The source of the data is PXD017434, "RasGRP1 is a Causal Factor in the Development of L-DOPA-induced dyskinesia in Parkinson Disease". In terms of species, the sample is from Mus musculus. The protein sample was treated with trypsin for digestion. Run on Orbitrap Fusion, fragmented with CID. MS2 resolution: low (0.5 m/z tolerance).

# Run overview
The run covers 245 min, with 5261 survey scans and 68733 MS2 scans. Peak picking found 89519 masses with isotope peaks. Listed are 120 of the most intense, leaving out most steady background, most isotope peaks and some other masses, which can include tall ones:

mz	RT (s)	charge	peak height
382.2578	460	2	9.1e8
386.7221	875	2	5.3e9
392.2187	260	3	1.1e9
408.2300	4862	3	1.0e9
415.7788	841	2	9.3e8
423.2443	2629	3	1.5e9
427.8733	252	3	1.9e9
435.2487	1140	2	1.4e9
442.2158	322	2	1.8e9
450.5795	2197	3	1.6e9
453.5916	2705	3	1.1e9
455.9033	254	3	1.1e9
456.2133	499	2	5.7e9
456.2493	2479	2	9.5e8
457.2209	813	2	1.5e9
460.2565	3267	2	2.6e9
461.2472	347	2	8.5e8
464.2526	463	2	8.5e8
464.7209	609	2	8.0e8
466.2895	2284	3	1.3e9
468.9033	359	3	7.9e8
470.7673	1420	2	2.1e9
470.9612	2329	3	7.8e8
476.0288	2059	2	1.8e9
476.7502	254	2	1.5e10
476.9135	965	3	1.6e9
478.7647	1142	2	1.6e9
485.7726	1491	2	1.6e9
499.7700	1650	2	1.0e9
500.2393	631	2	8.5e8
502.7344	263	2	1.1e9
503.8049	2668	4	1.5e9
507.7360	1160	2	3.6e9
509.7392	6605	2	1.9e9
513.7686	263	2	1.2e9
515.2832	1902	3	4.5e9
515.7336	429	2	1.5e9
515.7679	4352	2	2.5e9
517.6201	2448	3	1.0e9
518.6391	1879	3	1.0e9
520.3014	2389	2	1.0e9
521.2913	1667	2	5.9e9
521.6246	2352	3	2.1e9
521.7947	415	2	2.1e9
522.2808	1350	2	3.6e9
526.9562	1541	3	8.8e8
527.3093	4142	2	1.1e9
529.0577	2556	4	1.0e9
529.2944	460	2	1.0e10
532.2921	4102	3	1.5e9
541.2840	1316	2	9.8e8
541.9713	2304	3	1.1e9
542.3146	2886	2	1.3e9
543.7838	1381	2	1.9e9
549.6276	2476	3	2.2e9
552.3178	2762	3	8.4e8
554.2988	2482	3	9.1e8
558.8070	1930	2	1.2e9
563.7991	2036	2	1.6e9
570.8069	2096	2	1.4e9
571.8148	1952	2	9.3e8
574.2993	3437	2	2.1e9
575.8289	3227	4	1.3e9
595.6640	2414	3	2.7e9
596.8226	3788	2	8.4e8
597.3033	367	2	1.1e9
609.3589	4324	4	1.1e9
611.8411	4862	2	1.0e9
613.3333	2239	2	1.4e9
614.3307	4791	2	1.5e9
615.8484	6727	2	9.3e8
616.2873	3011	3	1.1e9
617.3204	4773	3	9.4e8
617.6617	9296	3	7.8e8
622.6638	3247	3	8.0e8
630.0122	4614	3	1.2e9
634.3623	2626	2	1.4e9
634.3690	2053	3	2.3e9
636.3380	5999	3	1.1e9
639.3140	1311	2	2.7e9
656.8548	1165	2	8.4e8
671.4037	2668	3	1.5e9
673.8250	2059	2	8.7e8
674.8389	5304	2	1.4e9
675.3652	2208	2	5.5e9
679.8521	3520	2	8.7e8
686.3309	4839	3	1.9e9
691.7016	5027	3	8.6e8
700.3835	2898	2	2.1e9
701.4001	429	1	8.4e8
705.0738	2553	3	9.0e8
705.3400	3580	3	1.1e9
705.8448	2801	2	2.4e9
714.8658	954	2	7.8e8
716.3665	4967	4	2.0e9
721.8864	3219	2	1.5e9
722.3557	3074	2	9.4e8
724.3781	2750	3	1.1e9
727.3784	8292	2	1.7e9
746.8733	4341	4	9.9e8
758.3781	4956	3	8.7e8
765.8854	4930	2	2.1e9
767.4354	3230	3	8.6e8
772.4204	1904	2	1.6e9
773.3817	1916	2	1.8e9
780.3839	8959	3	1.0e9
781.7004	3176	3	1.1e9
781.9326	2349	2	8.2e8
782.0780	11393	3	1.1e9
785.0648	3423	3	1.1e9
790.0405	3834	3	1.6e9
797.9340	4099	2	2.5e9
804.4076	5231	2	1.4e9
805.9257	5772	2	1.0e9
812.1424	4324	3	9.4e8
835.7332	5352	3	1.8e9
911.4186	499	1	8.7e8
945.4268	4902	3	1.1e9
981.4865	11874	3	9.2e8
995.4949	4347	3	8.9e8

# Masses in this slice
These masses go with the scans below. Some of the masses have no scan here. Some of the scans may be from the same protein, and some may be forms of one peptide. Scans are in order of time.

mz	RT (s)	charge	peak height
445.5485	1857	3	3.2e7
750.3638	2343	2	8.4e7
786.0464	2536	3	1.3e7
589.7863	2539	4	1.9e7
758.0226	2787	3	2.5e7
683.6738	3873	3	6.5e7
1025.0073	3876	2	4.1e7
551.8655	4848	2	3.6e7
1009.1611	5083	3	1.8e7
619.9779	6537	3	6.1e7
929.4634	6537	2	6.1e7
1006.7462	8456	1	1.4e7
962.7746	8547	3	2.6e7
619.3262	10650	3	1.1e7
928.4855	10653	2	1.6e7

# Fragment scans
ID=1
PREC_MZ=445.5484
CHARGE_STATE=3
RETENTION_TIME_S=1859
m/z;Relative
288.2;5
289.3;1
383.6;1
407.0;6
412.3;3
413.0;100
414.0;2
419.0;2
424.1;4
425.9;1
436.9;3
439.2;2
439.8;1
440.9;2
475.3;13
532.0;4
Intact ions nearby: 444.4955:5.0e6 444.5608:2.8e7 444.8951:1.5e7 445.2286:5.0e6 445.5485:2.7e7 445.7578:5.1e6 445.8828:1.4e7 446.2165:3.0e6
Assignments: none made
Possible peptides: unassigned

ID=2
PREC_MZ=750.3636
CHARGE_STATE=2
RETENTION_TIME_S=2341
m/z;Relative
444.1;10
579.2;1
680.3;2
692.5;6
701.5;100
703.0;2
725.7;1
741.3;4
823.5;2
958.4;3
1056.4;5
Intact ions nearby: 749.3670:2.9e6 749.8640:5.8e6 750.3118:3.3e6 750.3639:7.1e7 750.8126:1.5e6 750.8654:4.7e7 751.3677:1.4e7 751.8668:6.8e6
Assignments:
y5	579.2
y9	1056.4
b2 +[TMT6plex]-VD	444.1
y9-H3PO4	958.4
b6-H3PO4	823.5
precursor-H3PO4++	701.5
precursor-H2O++	741.3
Possible peptides: {"[TMT6plex]-VDGPRS[Phospho]PSYGR": "60%"}
From: Serine/arginine-rich splicing factor 1 (Srsf1, Q6PDM2), if the peptide is right

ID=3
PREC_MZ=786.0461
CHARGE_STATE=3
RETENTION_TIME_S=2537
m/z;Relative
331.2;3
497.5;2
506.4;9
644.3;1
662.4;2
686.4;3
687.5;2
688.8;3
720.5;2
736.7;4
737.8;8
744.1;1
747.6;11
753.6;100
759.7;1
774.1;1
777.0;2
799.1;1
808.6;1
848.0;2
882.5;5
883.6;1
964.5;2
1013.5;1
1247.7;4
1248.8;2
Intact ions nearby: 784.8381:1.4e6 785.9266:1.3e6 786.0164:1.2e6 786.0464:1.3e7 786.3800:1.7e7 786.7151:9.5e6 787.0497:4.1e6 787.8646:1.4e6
Assignments:
y2 +RR	331.2
y8++	506.4
y12++	737.8
b5	686.4
b7 +PV	882.5
y12-H3PO4++	688.8
b11-H3PO4	1247.7
precursor-H3PO4+++	753.6
b7 M+1	883.6
b11-H3PO4 M+1	1248.8
Possible peptides: {"[TMT6plex]-AVNTAPVPGQT[Phospho]PHDESDRR": "90%"}
From: Isoform 4 of Synaptotagmin-7 (Syt7, Q9R0N7-4) (or a close relative)

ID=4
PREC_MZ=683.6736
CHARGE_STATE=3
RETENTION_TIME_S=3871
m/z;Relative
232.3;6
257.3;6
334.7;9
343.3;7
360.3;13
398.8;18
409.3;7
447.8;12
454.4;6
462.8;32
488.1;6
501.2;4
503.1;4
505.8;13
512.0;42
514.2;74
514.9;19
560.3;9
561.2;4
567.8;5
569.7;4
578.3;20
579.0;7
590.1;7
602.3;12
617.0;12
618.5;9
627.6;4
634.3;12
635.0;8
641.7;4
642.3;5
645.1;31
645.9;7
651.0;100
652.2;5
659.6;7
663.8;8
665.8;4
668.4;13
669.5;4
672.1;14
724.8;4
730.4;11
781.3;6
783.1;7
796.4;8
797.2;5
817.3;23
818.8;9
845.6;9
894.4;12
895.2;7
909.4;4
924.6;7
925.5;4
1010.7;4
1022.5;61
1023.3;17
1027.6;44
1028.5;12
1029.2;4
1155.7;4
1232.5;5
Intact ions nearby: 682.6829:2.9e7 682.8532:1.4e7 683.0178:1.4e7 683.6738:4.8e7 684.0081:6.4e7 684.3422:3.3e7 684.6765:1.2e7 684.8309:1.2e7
Assignments:
y3 +QGR	360.3
y4 +Q	488.1
y5 +N	602.3
y6 +Q	730.4
y7 +S	817.3
y7++	409.3
y9 +PL	1027.6
y9++	514.2
y10 +Q	1155.7
y10++	578.3
y11++ +Q	642.3
b5	894.4
b5++	447.8
b6 +Q	1022.5
b7++ +P	560.3
b8 +L	1232.5
b8++	617.0
b11++ +SQN	781.3
b12++ +Q	845.6
b13++ +Q	909.4
b4-H3PO4	668.4
b4-H3PO4++	334.7
b5-H3PO4++	398.8
b6-H3PO4	924.6
b8-H3PO4++	567.8
precursor-H3PO4+++	651.0
b4-H3PO4 M+1	669.5
b5 M+1	895.2
b6-H3PO4 M+1	925.5
b6 M+1	1023.3
y9 M+1	1028.5
Possible peptides: {"[TMT6plex]-QQS[Phospho]LQQPLSQNQQGR": "99%"}
From: Isoform 4 of Synaptotagmin-7 (Syt7, Q9R0N7-4) (or a close relative)

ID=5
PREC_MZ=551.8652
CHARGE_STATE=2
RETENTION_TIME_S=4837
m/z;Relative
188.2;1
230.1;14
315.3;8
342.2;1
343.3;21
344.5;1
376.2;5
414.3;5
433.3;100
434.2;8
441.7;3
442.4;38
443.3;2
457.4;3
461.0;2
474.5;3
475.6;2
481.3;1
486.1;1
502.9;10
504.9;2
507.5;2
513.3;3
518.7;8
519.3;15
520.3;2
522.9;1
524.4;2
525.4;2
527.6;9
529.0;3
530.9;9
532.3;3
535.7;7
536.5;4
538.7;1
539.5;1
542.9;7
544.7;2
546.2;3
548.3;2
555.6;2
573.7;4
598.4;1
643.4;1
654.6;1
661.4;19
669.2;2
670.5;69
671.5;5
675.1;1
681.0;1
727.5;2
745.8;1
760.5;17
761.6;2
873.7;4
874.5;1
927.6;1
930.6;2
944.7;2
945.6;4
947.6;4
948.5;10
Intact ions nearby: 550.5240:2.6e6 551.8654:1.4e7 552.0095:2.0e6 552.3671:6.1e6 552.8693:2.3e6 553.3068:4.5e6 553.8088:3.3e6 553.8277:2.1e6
Assignments: none made
Possible peptides: no peptide assigned

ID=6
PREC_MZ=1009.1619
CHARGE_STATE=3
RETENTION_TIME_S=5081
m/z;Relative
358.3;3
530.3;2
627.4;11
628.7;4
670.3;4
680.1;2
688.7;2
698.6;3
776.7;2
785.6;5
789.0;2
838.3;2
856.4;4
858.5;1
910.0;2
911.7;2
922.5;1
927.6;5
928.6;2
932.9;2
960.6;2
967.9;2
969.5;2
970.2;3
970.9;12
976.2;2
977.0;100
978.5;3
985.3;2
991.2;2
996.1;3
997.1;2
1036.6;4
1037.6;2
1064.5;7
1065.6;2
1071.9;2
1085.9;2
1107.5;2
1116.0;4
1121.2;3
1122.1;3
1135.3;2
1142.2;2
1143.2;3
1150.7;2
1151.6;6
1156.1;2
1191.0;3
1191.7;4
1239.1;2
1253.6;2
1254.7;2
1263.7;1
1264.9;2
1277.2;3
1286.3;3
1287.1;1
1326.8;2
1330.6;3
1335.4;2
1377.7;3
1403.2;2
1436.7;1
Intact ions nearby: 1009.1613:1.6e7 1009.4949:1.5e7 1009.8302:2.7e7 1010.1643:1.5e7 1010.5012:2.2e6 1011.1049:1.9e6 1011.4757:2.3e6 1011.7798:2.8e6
Assignments:
y6	627.4
y7 +A	698.6
y8 +S	785.6
y9 +A	856.4
y10 +A	927.6
y11 +H	1064.5
y13 +QA	1263.7
b1 +[TMT6plex]-Q	358.3
b4 +PSQ	670.3
b7 +PTT	969.5
b18++	1085.9
b13-H3PO4++	776.7
b18-H3PO4++	1036.6
b20-H3PO4++	1116.0
precursor-H3PO4+++	977.0
y10 M+1	928.6
y11 M+1	1065.6
Possible peptides: {"[TMT6plex]-QPSQPTTS[Phospho]QSLGQLQAHAASAPGSNPR": "45%", "[TMT6plex]-QPSQPTTSQS[Phospho]LGQLQAHAASAPGSNPR": "40%", "[TMT6plex]-QPSQPTT[Phospho]SQSLGQLQAHAASAPGSNPR": "5%", "[TMT6plex]-QPSQPT[Phospho]TSQSLGQLQAHAASAPGSNPR": "5%"}
From: Isoform 4 of Synaptotagmin-7 (Syt7, Q9R0N7-4) (or a close relative)

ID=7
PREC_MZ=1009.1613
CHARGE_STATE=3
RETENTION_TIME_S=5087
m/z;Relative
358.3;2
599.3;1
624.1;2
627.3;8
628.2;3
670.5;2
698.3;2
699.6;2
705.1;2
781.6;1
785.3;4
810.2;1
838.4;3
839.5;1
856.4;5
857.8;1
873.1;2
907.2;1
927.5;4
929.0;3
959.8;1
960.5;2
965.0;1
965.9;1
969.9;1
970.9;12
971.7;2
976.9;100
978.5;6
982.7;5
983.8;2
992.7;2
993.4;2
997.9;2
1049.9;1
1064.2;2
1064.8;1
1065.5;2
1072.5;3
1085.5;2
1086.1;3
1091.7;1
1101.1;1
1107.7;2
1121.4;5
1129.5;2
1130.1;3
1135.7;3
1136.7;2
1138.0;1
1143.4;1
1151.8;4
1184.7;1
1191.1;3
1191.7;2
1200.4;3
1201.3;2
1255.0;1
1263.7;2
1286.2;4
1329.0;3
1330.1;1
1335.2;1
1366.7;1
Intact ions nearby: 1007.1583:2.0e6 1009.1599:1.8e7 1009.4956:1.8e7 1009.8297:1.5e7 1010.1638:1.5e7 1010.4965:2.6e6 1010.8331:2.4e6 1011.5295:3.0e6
Assignments:
y6	627.3
y7 +A	698.3
y8 +S	785.3
y9 +A	856.4
y10 +A	927.5
y12 +AH	1135.7
b1 +[TMT6plex]-Q	358.3
b19-H3PO4++	1072.5
b21-H2O++	1191.1
b25-H3PO4++	1329.0
precursor-H3PO4+++	976.9
y6 M+1	628.2
y12 M+1	1136.7
Possible peptides: {"[TMT6plex]-QPSQPTTSQS[Phospho]LGQLQAHAASAPGSNPR": "55%", "[TMT6plex]-QPSQPTTS[Phospho]QSLGQLQAHAASAPGSNPR": "30%", "[TMT6plex]-QPSQPT[Phospho]TSQSLGQLQAHAASAPGSNPR": "5%"}
From: Isoform 4 of Synaptotagmin-7 (Syt7, Q9R0N7-4) (or a close relative)

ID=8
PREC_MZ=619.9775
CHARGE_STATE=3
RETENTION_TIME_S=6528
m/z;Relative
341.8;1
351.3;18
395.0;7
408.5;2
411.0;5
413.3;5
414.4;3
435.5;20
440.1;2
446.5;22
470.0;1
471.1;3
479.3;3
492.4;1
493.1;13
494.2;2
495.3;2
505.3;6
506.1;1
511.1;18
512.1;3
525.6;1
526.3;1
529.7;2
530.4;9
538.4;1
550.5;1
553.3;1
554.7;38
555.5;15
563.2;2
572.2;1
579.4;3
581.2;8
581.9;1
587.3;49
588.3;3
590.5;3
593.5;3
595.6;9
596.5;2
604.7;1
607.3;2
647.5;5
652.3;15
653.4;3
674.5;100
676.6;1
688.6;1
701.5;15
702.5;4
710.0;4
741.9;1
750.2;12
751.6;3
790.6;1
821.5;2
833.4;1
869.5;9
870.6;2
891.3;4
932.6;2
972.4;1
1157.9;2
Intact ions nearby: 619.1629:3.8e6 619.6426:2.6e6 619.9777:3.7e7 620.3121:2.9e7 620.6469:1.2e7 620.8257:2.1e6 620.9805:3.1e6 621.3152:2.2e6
Assignments:
y2 +EK[TMT6plex]	505.3
y4 +PV	701.5
y4++	351.3
y6 +PA	869.5
y6++	435.5
y9++ +PAA	554.7
y10++ +A	590.5
y12++ +PA	674.5
y13++ +A	710.0
b4	511.1
b7 +PAA	750.2
y14-H2O++	751.6
b4-H3PO4	413.3
b4-H2O	493.1
b6-H3PO4	581.2
b7-H3PO4	652.3
b10-H3PO4	891.3
b10-H3PO4++	446.5
b12-H3PO4++	530.4
precursor-H3PO4+++	587.3
b4-H2O M+1	494.2
y2 M+1	506.1
b4 M+1	512.1
b7-H3PO4 M+1	653.4
y4 M+1	702.5
y6 M+1	870.6
Possible peptides: {"[Acetyl]-S[Phospho]ETAPAAPAAPAPVEK[TMT6plex]": "85%", "[Acetyl]-SET[Phospho]APAAPAAPAPVEK[TMT6plex]": "10%"}
From: Histone H1.3 (H1-3, P43277)

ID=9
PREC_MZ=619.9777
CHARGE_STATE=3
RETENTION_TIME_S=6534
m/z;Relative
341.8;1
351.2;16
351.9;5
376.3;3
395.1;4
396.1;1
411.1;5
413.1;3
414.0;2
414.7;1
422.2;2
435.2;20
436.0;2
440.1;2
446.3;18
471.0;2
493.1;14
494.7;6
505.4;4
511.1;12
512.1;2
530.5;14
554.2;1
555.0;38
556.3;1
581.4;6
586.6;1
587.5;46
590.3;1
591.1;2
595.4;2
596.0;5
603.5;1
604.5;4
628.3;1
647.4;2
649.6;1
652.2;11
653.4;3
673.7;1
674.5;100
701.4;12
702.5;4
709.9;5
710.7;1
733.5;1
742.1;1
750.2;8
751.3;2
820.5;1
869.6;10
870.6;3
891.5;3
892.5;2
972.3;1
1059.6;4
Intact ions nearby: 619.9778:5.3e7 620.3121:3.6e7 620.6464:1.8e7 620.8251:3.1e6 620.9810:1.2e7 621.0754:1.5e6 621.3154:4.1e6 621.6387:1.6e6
The same precursor as scan 8 and at about the same time. Recurring here: that scan's y2, y4, y4++, y6, y6++, y9++, y12++ and y13++.
Assignments:
y1 +K[TMT6plex]	376.3
y2 +E	505.4
y3 +V	604.5
y4 +P	701.4
y4++	351.2
y6 +PA	869.6
y6++	435.2
y7++ +A	471.0
y9++ +PA	555.0
y12++ +PAA	674.5
y13++ +A	709.9
b4	511.1
b7 +PAA	750.2
b4-H3PO4	413.1
b4-H2O	493.1
b7-H3PO4	652.2
b9-H3PO4++	411.1
b10-H3PO4	891.5
b10-H3PO4++	446.3
b11-H3PO4++	494.7
b12-H3PO4	1059.6
b12-H3PO4++	530.5
precursor-H3PO4+++	587.5
b4 M+1	512.1
b7-H3PO4 M+1	653.4
y4 M+1	702.5
b7 M+1	751.3
y6 M+1	870.6
b10-H3PO4 M+1	892.5
Possible peptides: {"[Acetyl]-S[Phospho]ETAPAAPAAPAPVEK[TMT6plex]": "90%", "[Acetyl]-SET[Phospho]APAAPAAPAPVEK[TMT6plex]": "5%"}
From: Histone H1.3 (H1-3, P43277)

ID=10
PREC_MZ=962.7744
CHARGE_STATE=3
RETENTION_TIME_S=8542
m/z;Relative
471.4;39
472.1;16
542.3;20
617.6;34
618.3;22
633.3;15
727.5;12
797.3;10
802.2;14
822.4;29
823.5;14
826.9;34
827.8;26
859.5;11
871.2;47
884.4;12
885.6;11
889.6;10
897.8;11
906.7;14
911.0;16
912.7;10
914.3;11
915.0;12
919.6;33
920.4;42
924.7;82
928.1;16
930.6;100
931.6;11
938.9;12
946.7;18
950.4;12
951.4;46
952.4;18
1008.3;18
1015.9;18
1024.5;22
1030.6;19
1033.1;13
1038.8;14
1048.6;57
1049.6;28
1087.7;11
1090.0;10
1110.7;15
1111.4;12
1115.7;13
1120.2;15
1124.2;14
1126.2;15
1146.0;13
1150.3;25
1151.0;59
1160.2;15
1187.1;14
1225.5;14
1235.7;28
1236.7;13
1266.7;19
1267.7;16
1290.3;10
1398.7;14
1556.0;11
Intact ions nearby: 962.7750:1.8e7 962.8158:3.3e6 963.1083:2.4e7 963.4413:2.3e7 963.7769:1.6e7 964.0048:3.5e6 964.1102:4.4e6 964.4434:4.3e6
Assignments:
y5	471.4
y8 +PSS[Phospho]	822.4
y9 +E	951.4
y10 +P	1048.6
y12 +FA	1266.7
y16++	826.9
y18++ +PV	924.7
y22++	1124.2
b14++	884.4
b15++ +A	920.4
b3-H3PO4	542.3
b10-H3PO4++	617.6
b15-H3PO4++	871.2
b15-H2O++	911.0
b16-H3PO4++ or y19-H3PO4++	919.6
precursor-H3PO4+++	930.6
y8 M+1	823.5
y9 M+1	952.4
y10 M+1	1049.6
y12 M+1	1267.7
Possible peptides: {"[TMT6plex]-SRS[Phospho]PVDSPVPASMFAPEPSS[Phospho]PGAAR": "55%", "[TMT6plex]-SRS[Phospho]PVDSPVPASMFAPEPS[Phospho]SPGAAR": "15%", "[TMT6plex]-SRSPVDS[Phospho]PVPASMFAPEPSS[Phospho]PGAAR": "15%", "[TMT6plex]-S[Phospho]RSPVDSPVPASMFAPEPSS[Phospho]PGAAR": "5%"}
From: GTP-binding protein 1 (Gtpbp1, O08582)

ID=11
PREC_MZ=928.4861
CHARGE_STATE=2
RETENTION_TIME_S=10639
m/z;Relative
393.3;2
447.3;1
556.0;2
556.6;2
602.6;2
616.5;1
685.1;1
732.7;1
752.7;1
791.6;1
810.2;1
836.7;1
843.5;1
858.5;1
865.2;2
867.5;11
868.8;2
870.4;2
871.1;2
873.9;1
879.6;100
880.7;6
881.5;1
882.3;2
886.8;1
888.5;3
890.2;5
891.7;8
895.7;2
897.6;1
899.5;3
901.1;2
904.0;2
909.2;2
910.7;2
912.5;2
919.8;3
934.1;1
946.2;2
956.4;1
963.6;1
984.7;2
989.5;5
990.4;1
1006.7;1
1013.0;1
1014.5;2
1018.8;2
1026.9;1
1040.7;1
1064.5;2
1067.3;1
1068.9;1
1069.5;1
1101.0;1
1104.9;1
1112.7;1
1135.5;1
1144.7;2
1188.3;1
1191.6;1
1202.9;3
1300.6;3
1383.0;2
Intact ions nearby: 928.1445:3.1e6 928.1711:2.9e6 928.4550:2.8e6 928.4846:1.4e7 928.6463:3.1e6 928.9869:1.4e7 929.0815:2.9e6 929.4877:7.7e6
Assignments:
y6	989.5
y9 +PVD	1300.6
b2 +[TMT6plex]-YY	556.0
b5 +PVD	867.5
y6-H3PO4	891.7
precursor-H3PO4++	879.6
y6 M+1	990.4
Possible peptides: {"[TMT6plex]-YYPVDGYS[Phospho]LLK[TMT6plex]": "99%"}
From: Isoform 2 of Ankyrin repeat and sterile alpha motif domain-containing protein 1B (Anks1b, Q8BIZ1-2) (or a close relative)

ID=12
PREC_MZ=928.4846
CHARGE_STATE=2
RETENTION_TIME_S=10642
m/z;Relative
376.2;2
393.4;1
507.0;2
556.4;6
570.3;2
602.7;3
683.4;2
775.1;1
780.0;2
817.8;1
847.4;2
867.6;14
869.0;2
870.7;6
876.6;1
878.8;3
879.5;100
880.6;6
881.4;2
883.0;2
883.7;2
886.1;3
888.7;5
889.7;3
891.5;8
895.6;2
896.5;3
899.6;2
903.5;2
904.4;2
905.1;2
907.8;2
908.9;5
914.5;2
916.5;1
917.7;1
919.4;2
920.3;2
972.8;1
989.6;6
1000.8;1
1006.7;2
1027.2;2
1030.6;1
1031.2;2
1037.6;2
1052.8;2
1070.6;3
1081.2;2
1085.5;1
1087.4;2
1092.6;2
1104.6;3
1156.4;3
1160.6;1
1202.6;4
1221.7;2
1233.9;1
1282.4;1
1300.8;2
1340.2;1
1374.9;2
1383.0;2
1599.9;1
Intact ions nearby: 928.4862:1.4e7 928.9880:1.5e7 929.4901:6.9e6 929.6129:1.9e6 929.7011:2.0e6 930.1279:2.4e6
The same precursor as scan 11 and at about the same time. The peaks in common include scan 11's b2, b5, y6 and y9.
Assignments:
y6	989.6
y7 +D	1104.6
y9 +PV	1300.8
b2 +[TMT6plex]-YY	556.4
b5 +PVD	867.6
y5-H2O	914.5
y6-H3PO4	891.5
y7-H3PO4	1006.7
precursor-H3PO4++	879.5
Possible peptides: {"[TMT6plex]-YYPVDGYS[Phospho]LLK[TMT6plex]": "99%"}
From: Isoform 2 of Ankyrin repeat and sterile alpha motif domain-containing protein 1B (Anks1b, Q8BIZ1-2) (or a close relative)

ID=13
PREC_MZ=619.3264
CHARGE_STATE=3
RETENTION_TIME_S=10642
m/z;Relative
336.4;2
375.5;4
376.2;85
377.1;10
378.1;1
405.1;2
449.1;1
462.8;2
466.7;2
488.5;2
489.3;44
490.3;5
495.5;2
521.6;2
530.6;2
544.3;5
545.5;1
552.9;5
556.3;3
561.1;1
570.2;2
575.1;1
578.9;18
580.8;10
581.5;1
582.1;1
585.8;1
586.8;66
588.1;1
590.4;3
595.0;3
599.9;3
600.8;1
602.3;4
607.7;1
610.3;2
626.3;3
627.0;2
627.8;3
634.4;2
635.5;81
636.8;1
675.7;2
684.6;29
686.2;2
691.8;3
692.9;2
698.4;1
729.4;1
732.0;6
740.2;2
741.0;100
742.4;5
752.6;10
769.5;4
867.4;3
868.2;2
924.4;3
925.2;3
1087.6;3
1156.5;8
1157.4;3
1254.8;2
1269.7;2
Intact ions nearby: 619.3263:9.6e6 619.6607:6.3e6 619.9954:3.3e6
Assignments:
y1 +K[TMT6plex]	376.2
y2 +L	489.3
y4 +S[Phospho]L	769.5
y6++ +GY	495.5
y7++ +D	552.9
b2 +[TMT6plex]-YY	556.3
b4 +PV	752.6
b5 +D	867.4
b6 +G	924.4
b7 +Y	1087.6
b8++ +S[Phospho]	627.8
b9++ +L	684.6
b10++ +L	741.0
b8-H3PO4	1156.5
b8-H3PO4++	578.9
b9-H3PO4	1269.7
b9-H3PO4++	635.5
b10-H3PO4++	691.8
precursor-H3PO4+++	586.8
y1 M+1	377.1
y2 M+1	490.3
b5 M+1	868.2
b8-H3PO4 M+1	1157.4
Possible peptides: {"[TMT6plex]-YYPVDGYS[Phospho]LLK[TMT6plex]": "99%"}
From: Isoform 2 of Ankyrin repeat and sterile alpha motif domain-containing protein 1B (Anks1b, Q8BIZ1-2) (or a close relative)

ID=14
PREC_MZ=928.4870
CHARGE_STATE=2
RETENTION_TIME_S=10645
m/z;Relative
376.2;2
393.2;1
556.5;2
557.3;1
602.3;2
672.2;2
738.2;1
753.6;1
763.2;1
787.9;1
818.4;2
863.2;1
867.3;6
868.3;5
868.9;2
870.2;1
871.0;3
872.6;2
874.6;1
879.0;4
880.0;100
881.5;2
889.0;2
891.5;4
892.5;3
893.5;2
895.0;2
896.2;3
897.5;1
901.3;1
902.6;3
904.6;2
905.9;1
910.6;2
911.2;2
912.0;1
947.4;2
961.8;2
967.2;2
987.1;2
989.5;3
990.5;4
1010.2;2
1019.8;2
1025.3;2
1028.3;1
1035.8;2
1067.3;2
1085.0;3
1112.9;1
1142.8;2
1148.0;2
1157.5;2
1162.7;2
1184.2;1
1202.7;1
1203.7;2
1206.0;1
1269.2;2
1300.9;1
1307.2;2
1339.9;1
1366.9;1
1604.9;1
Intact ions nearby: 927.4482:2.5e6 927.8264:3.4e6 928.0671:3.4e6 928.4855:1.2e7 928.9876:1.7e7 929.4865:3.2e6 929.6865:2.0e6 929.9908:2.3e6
Assignments:
y1 +K[TMT6plex]	376.2
y6	989.5
y8 +VD	1203.7
b5	867.3
y6-H3PO4	891.5
y9-H3PO4	1202.7
precursor-H3PO4++	880.0
y6-H3PO4 M+1	892.5
Possible peptides: {"[TMT6plex]-YYPVDGYS[Phospho]LLK[TMT6plex]": "90%"}
From: Isoform 2 of Ankyrin repeat and sterile alpha motif domain-containing protein 1B (Anks1b, Q8BIZ1-2) (or a close relative)

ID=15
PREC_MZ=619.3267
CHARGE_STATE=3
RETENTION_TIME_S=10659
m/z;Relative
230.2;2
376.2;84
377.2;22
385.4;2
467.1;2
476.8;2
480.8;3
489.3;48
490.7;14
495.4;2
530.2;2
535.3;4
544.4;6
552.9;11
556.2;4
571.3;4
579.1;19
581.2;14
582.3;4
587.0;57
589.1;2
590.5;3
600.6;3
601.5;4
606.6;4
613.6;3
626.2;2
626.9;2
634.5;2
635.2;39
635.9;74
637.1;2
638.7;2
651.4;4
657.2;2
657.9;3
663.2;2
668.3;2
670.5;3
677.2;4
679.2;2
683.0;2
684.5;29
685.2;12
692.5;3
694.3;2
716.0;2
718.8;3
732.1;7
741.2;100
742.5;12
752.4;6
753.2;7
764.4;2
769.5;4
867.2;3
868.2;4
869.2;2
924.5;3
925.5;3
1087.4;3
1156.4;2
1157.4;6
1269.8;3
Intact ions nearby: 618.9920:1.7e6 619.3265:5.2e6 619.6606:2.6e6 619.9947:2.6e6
Same precursor as scan 13 and at about the same time. Recurring here: that scan's b2, b6, b9++, b10++, y1, y2, y4 and y7++.
Assignments:
y1 +K[TMT6plex]	376.2
y2 +L	489.3
y4 +S[Phospho]L	769.5
y7++ +DGY	552.9
b2 +[TMT6plex]-YY	556.2
b6	924.5
b9++ +YS[Phospho]L	684.5
b10++ +L	741.2
b7-H2O++	535.3
b8-H3PO4++	579.1
b9-H3PO4++	635.2
precursor-H3PO4+++	587.0
y1 M+1	377.2
Possible peptides: {"[TMT6plex]-YYPVDGYS[Phospho]LLK[TMT6plex]": "99%"}
From: Isoform 2 of Ankyrin repeat and sterile alpha motif domain-containing protein 1B (Anks1b, Q8BIZ1-2) (or a close relative)

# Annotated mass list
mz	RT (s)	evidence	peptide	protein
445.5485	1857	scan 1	unlabelled	-
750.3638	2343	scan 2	[TMT6plex]-VDGPRS[Phospho]PSYGR (uncertain)	Srsf1, if the peptide is right
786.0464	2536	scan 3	[TMT6plex]-AVNTAPVPGQT[Phospho]PHDESDRR	Syt7 (or a close relative)
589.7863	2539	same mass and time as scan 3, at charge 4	[TMT6plex]-AVNTAPVPGQT[Phospho]PHDESDRR	Syt7 (or a close relative)
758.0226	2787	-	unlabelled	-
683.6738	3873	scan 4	[TMT6plex]-QQS[Phospho]LQQPLSQNQQGR	Syt7 (or a close relative)
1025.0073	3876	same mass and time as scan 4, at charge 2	[TMT6plex]-QQS[Phospho]LQQPLSQNQQGR	Syt7 (or a close relative)
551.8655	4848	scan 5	unlabelled	-
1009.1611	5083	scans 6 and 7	[TMT6plex]-QPSQPTTSQS[Phospho]LGQLQAHAASAPGSNPR (site uncertain)	Syt7 (or a close relative)
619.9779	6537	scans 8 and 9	[Acetyl]-S[Phospho]ETAPAAPAAPAPVEK[TMT6plex] (site uncertain)	H1-3
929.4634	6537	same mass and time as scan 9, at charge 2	[Acetyl]-S[Phospho]ETAPAAPAAPAPVEK[TMT6plex] (site uncertain)	H1-3
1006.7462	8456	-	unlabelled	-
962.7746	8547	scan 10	[TMT6plex]-SRS[Phospho]PVDSPVPASMFAPEPSS[Phospho]PGAAR (site uncertain)	Gtpbp1
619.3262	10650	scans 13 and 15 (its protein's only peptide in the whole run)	[TMT6plex]-YYPVDGYS[Phospho]LLK[TMT6plex]	Anks1b (or a close relative) (rests on one peptide)
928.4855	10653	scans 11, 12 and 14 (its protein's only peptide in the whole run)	[TMT6plex]-YYPVDGYS[Phospho]LLK[TMT6plex]	Anks1b (or a close relative) (rests on one peptide)

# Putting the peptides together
- Scans 3, 4, 6 and 7: 3 peptides of Isoform 4 of Synaptotagmin-7 (Syt7, Q9R0N7-4). These scans cover residues 105-146 and 243-261 of its 567 residues. Each could also come from a close relative.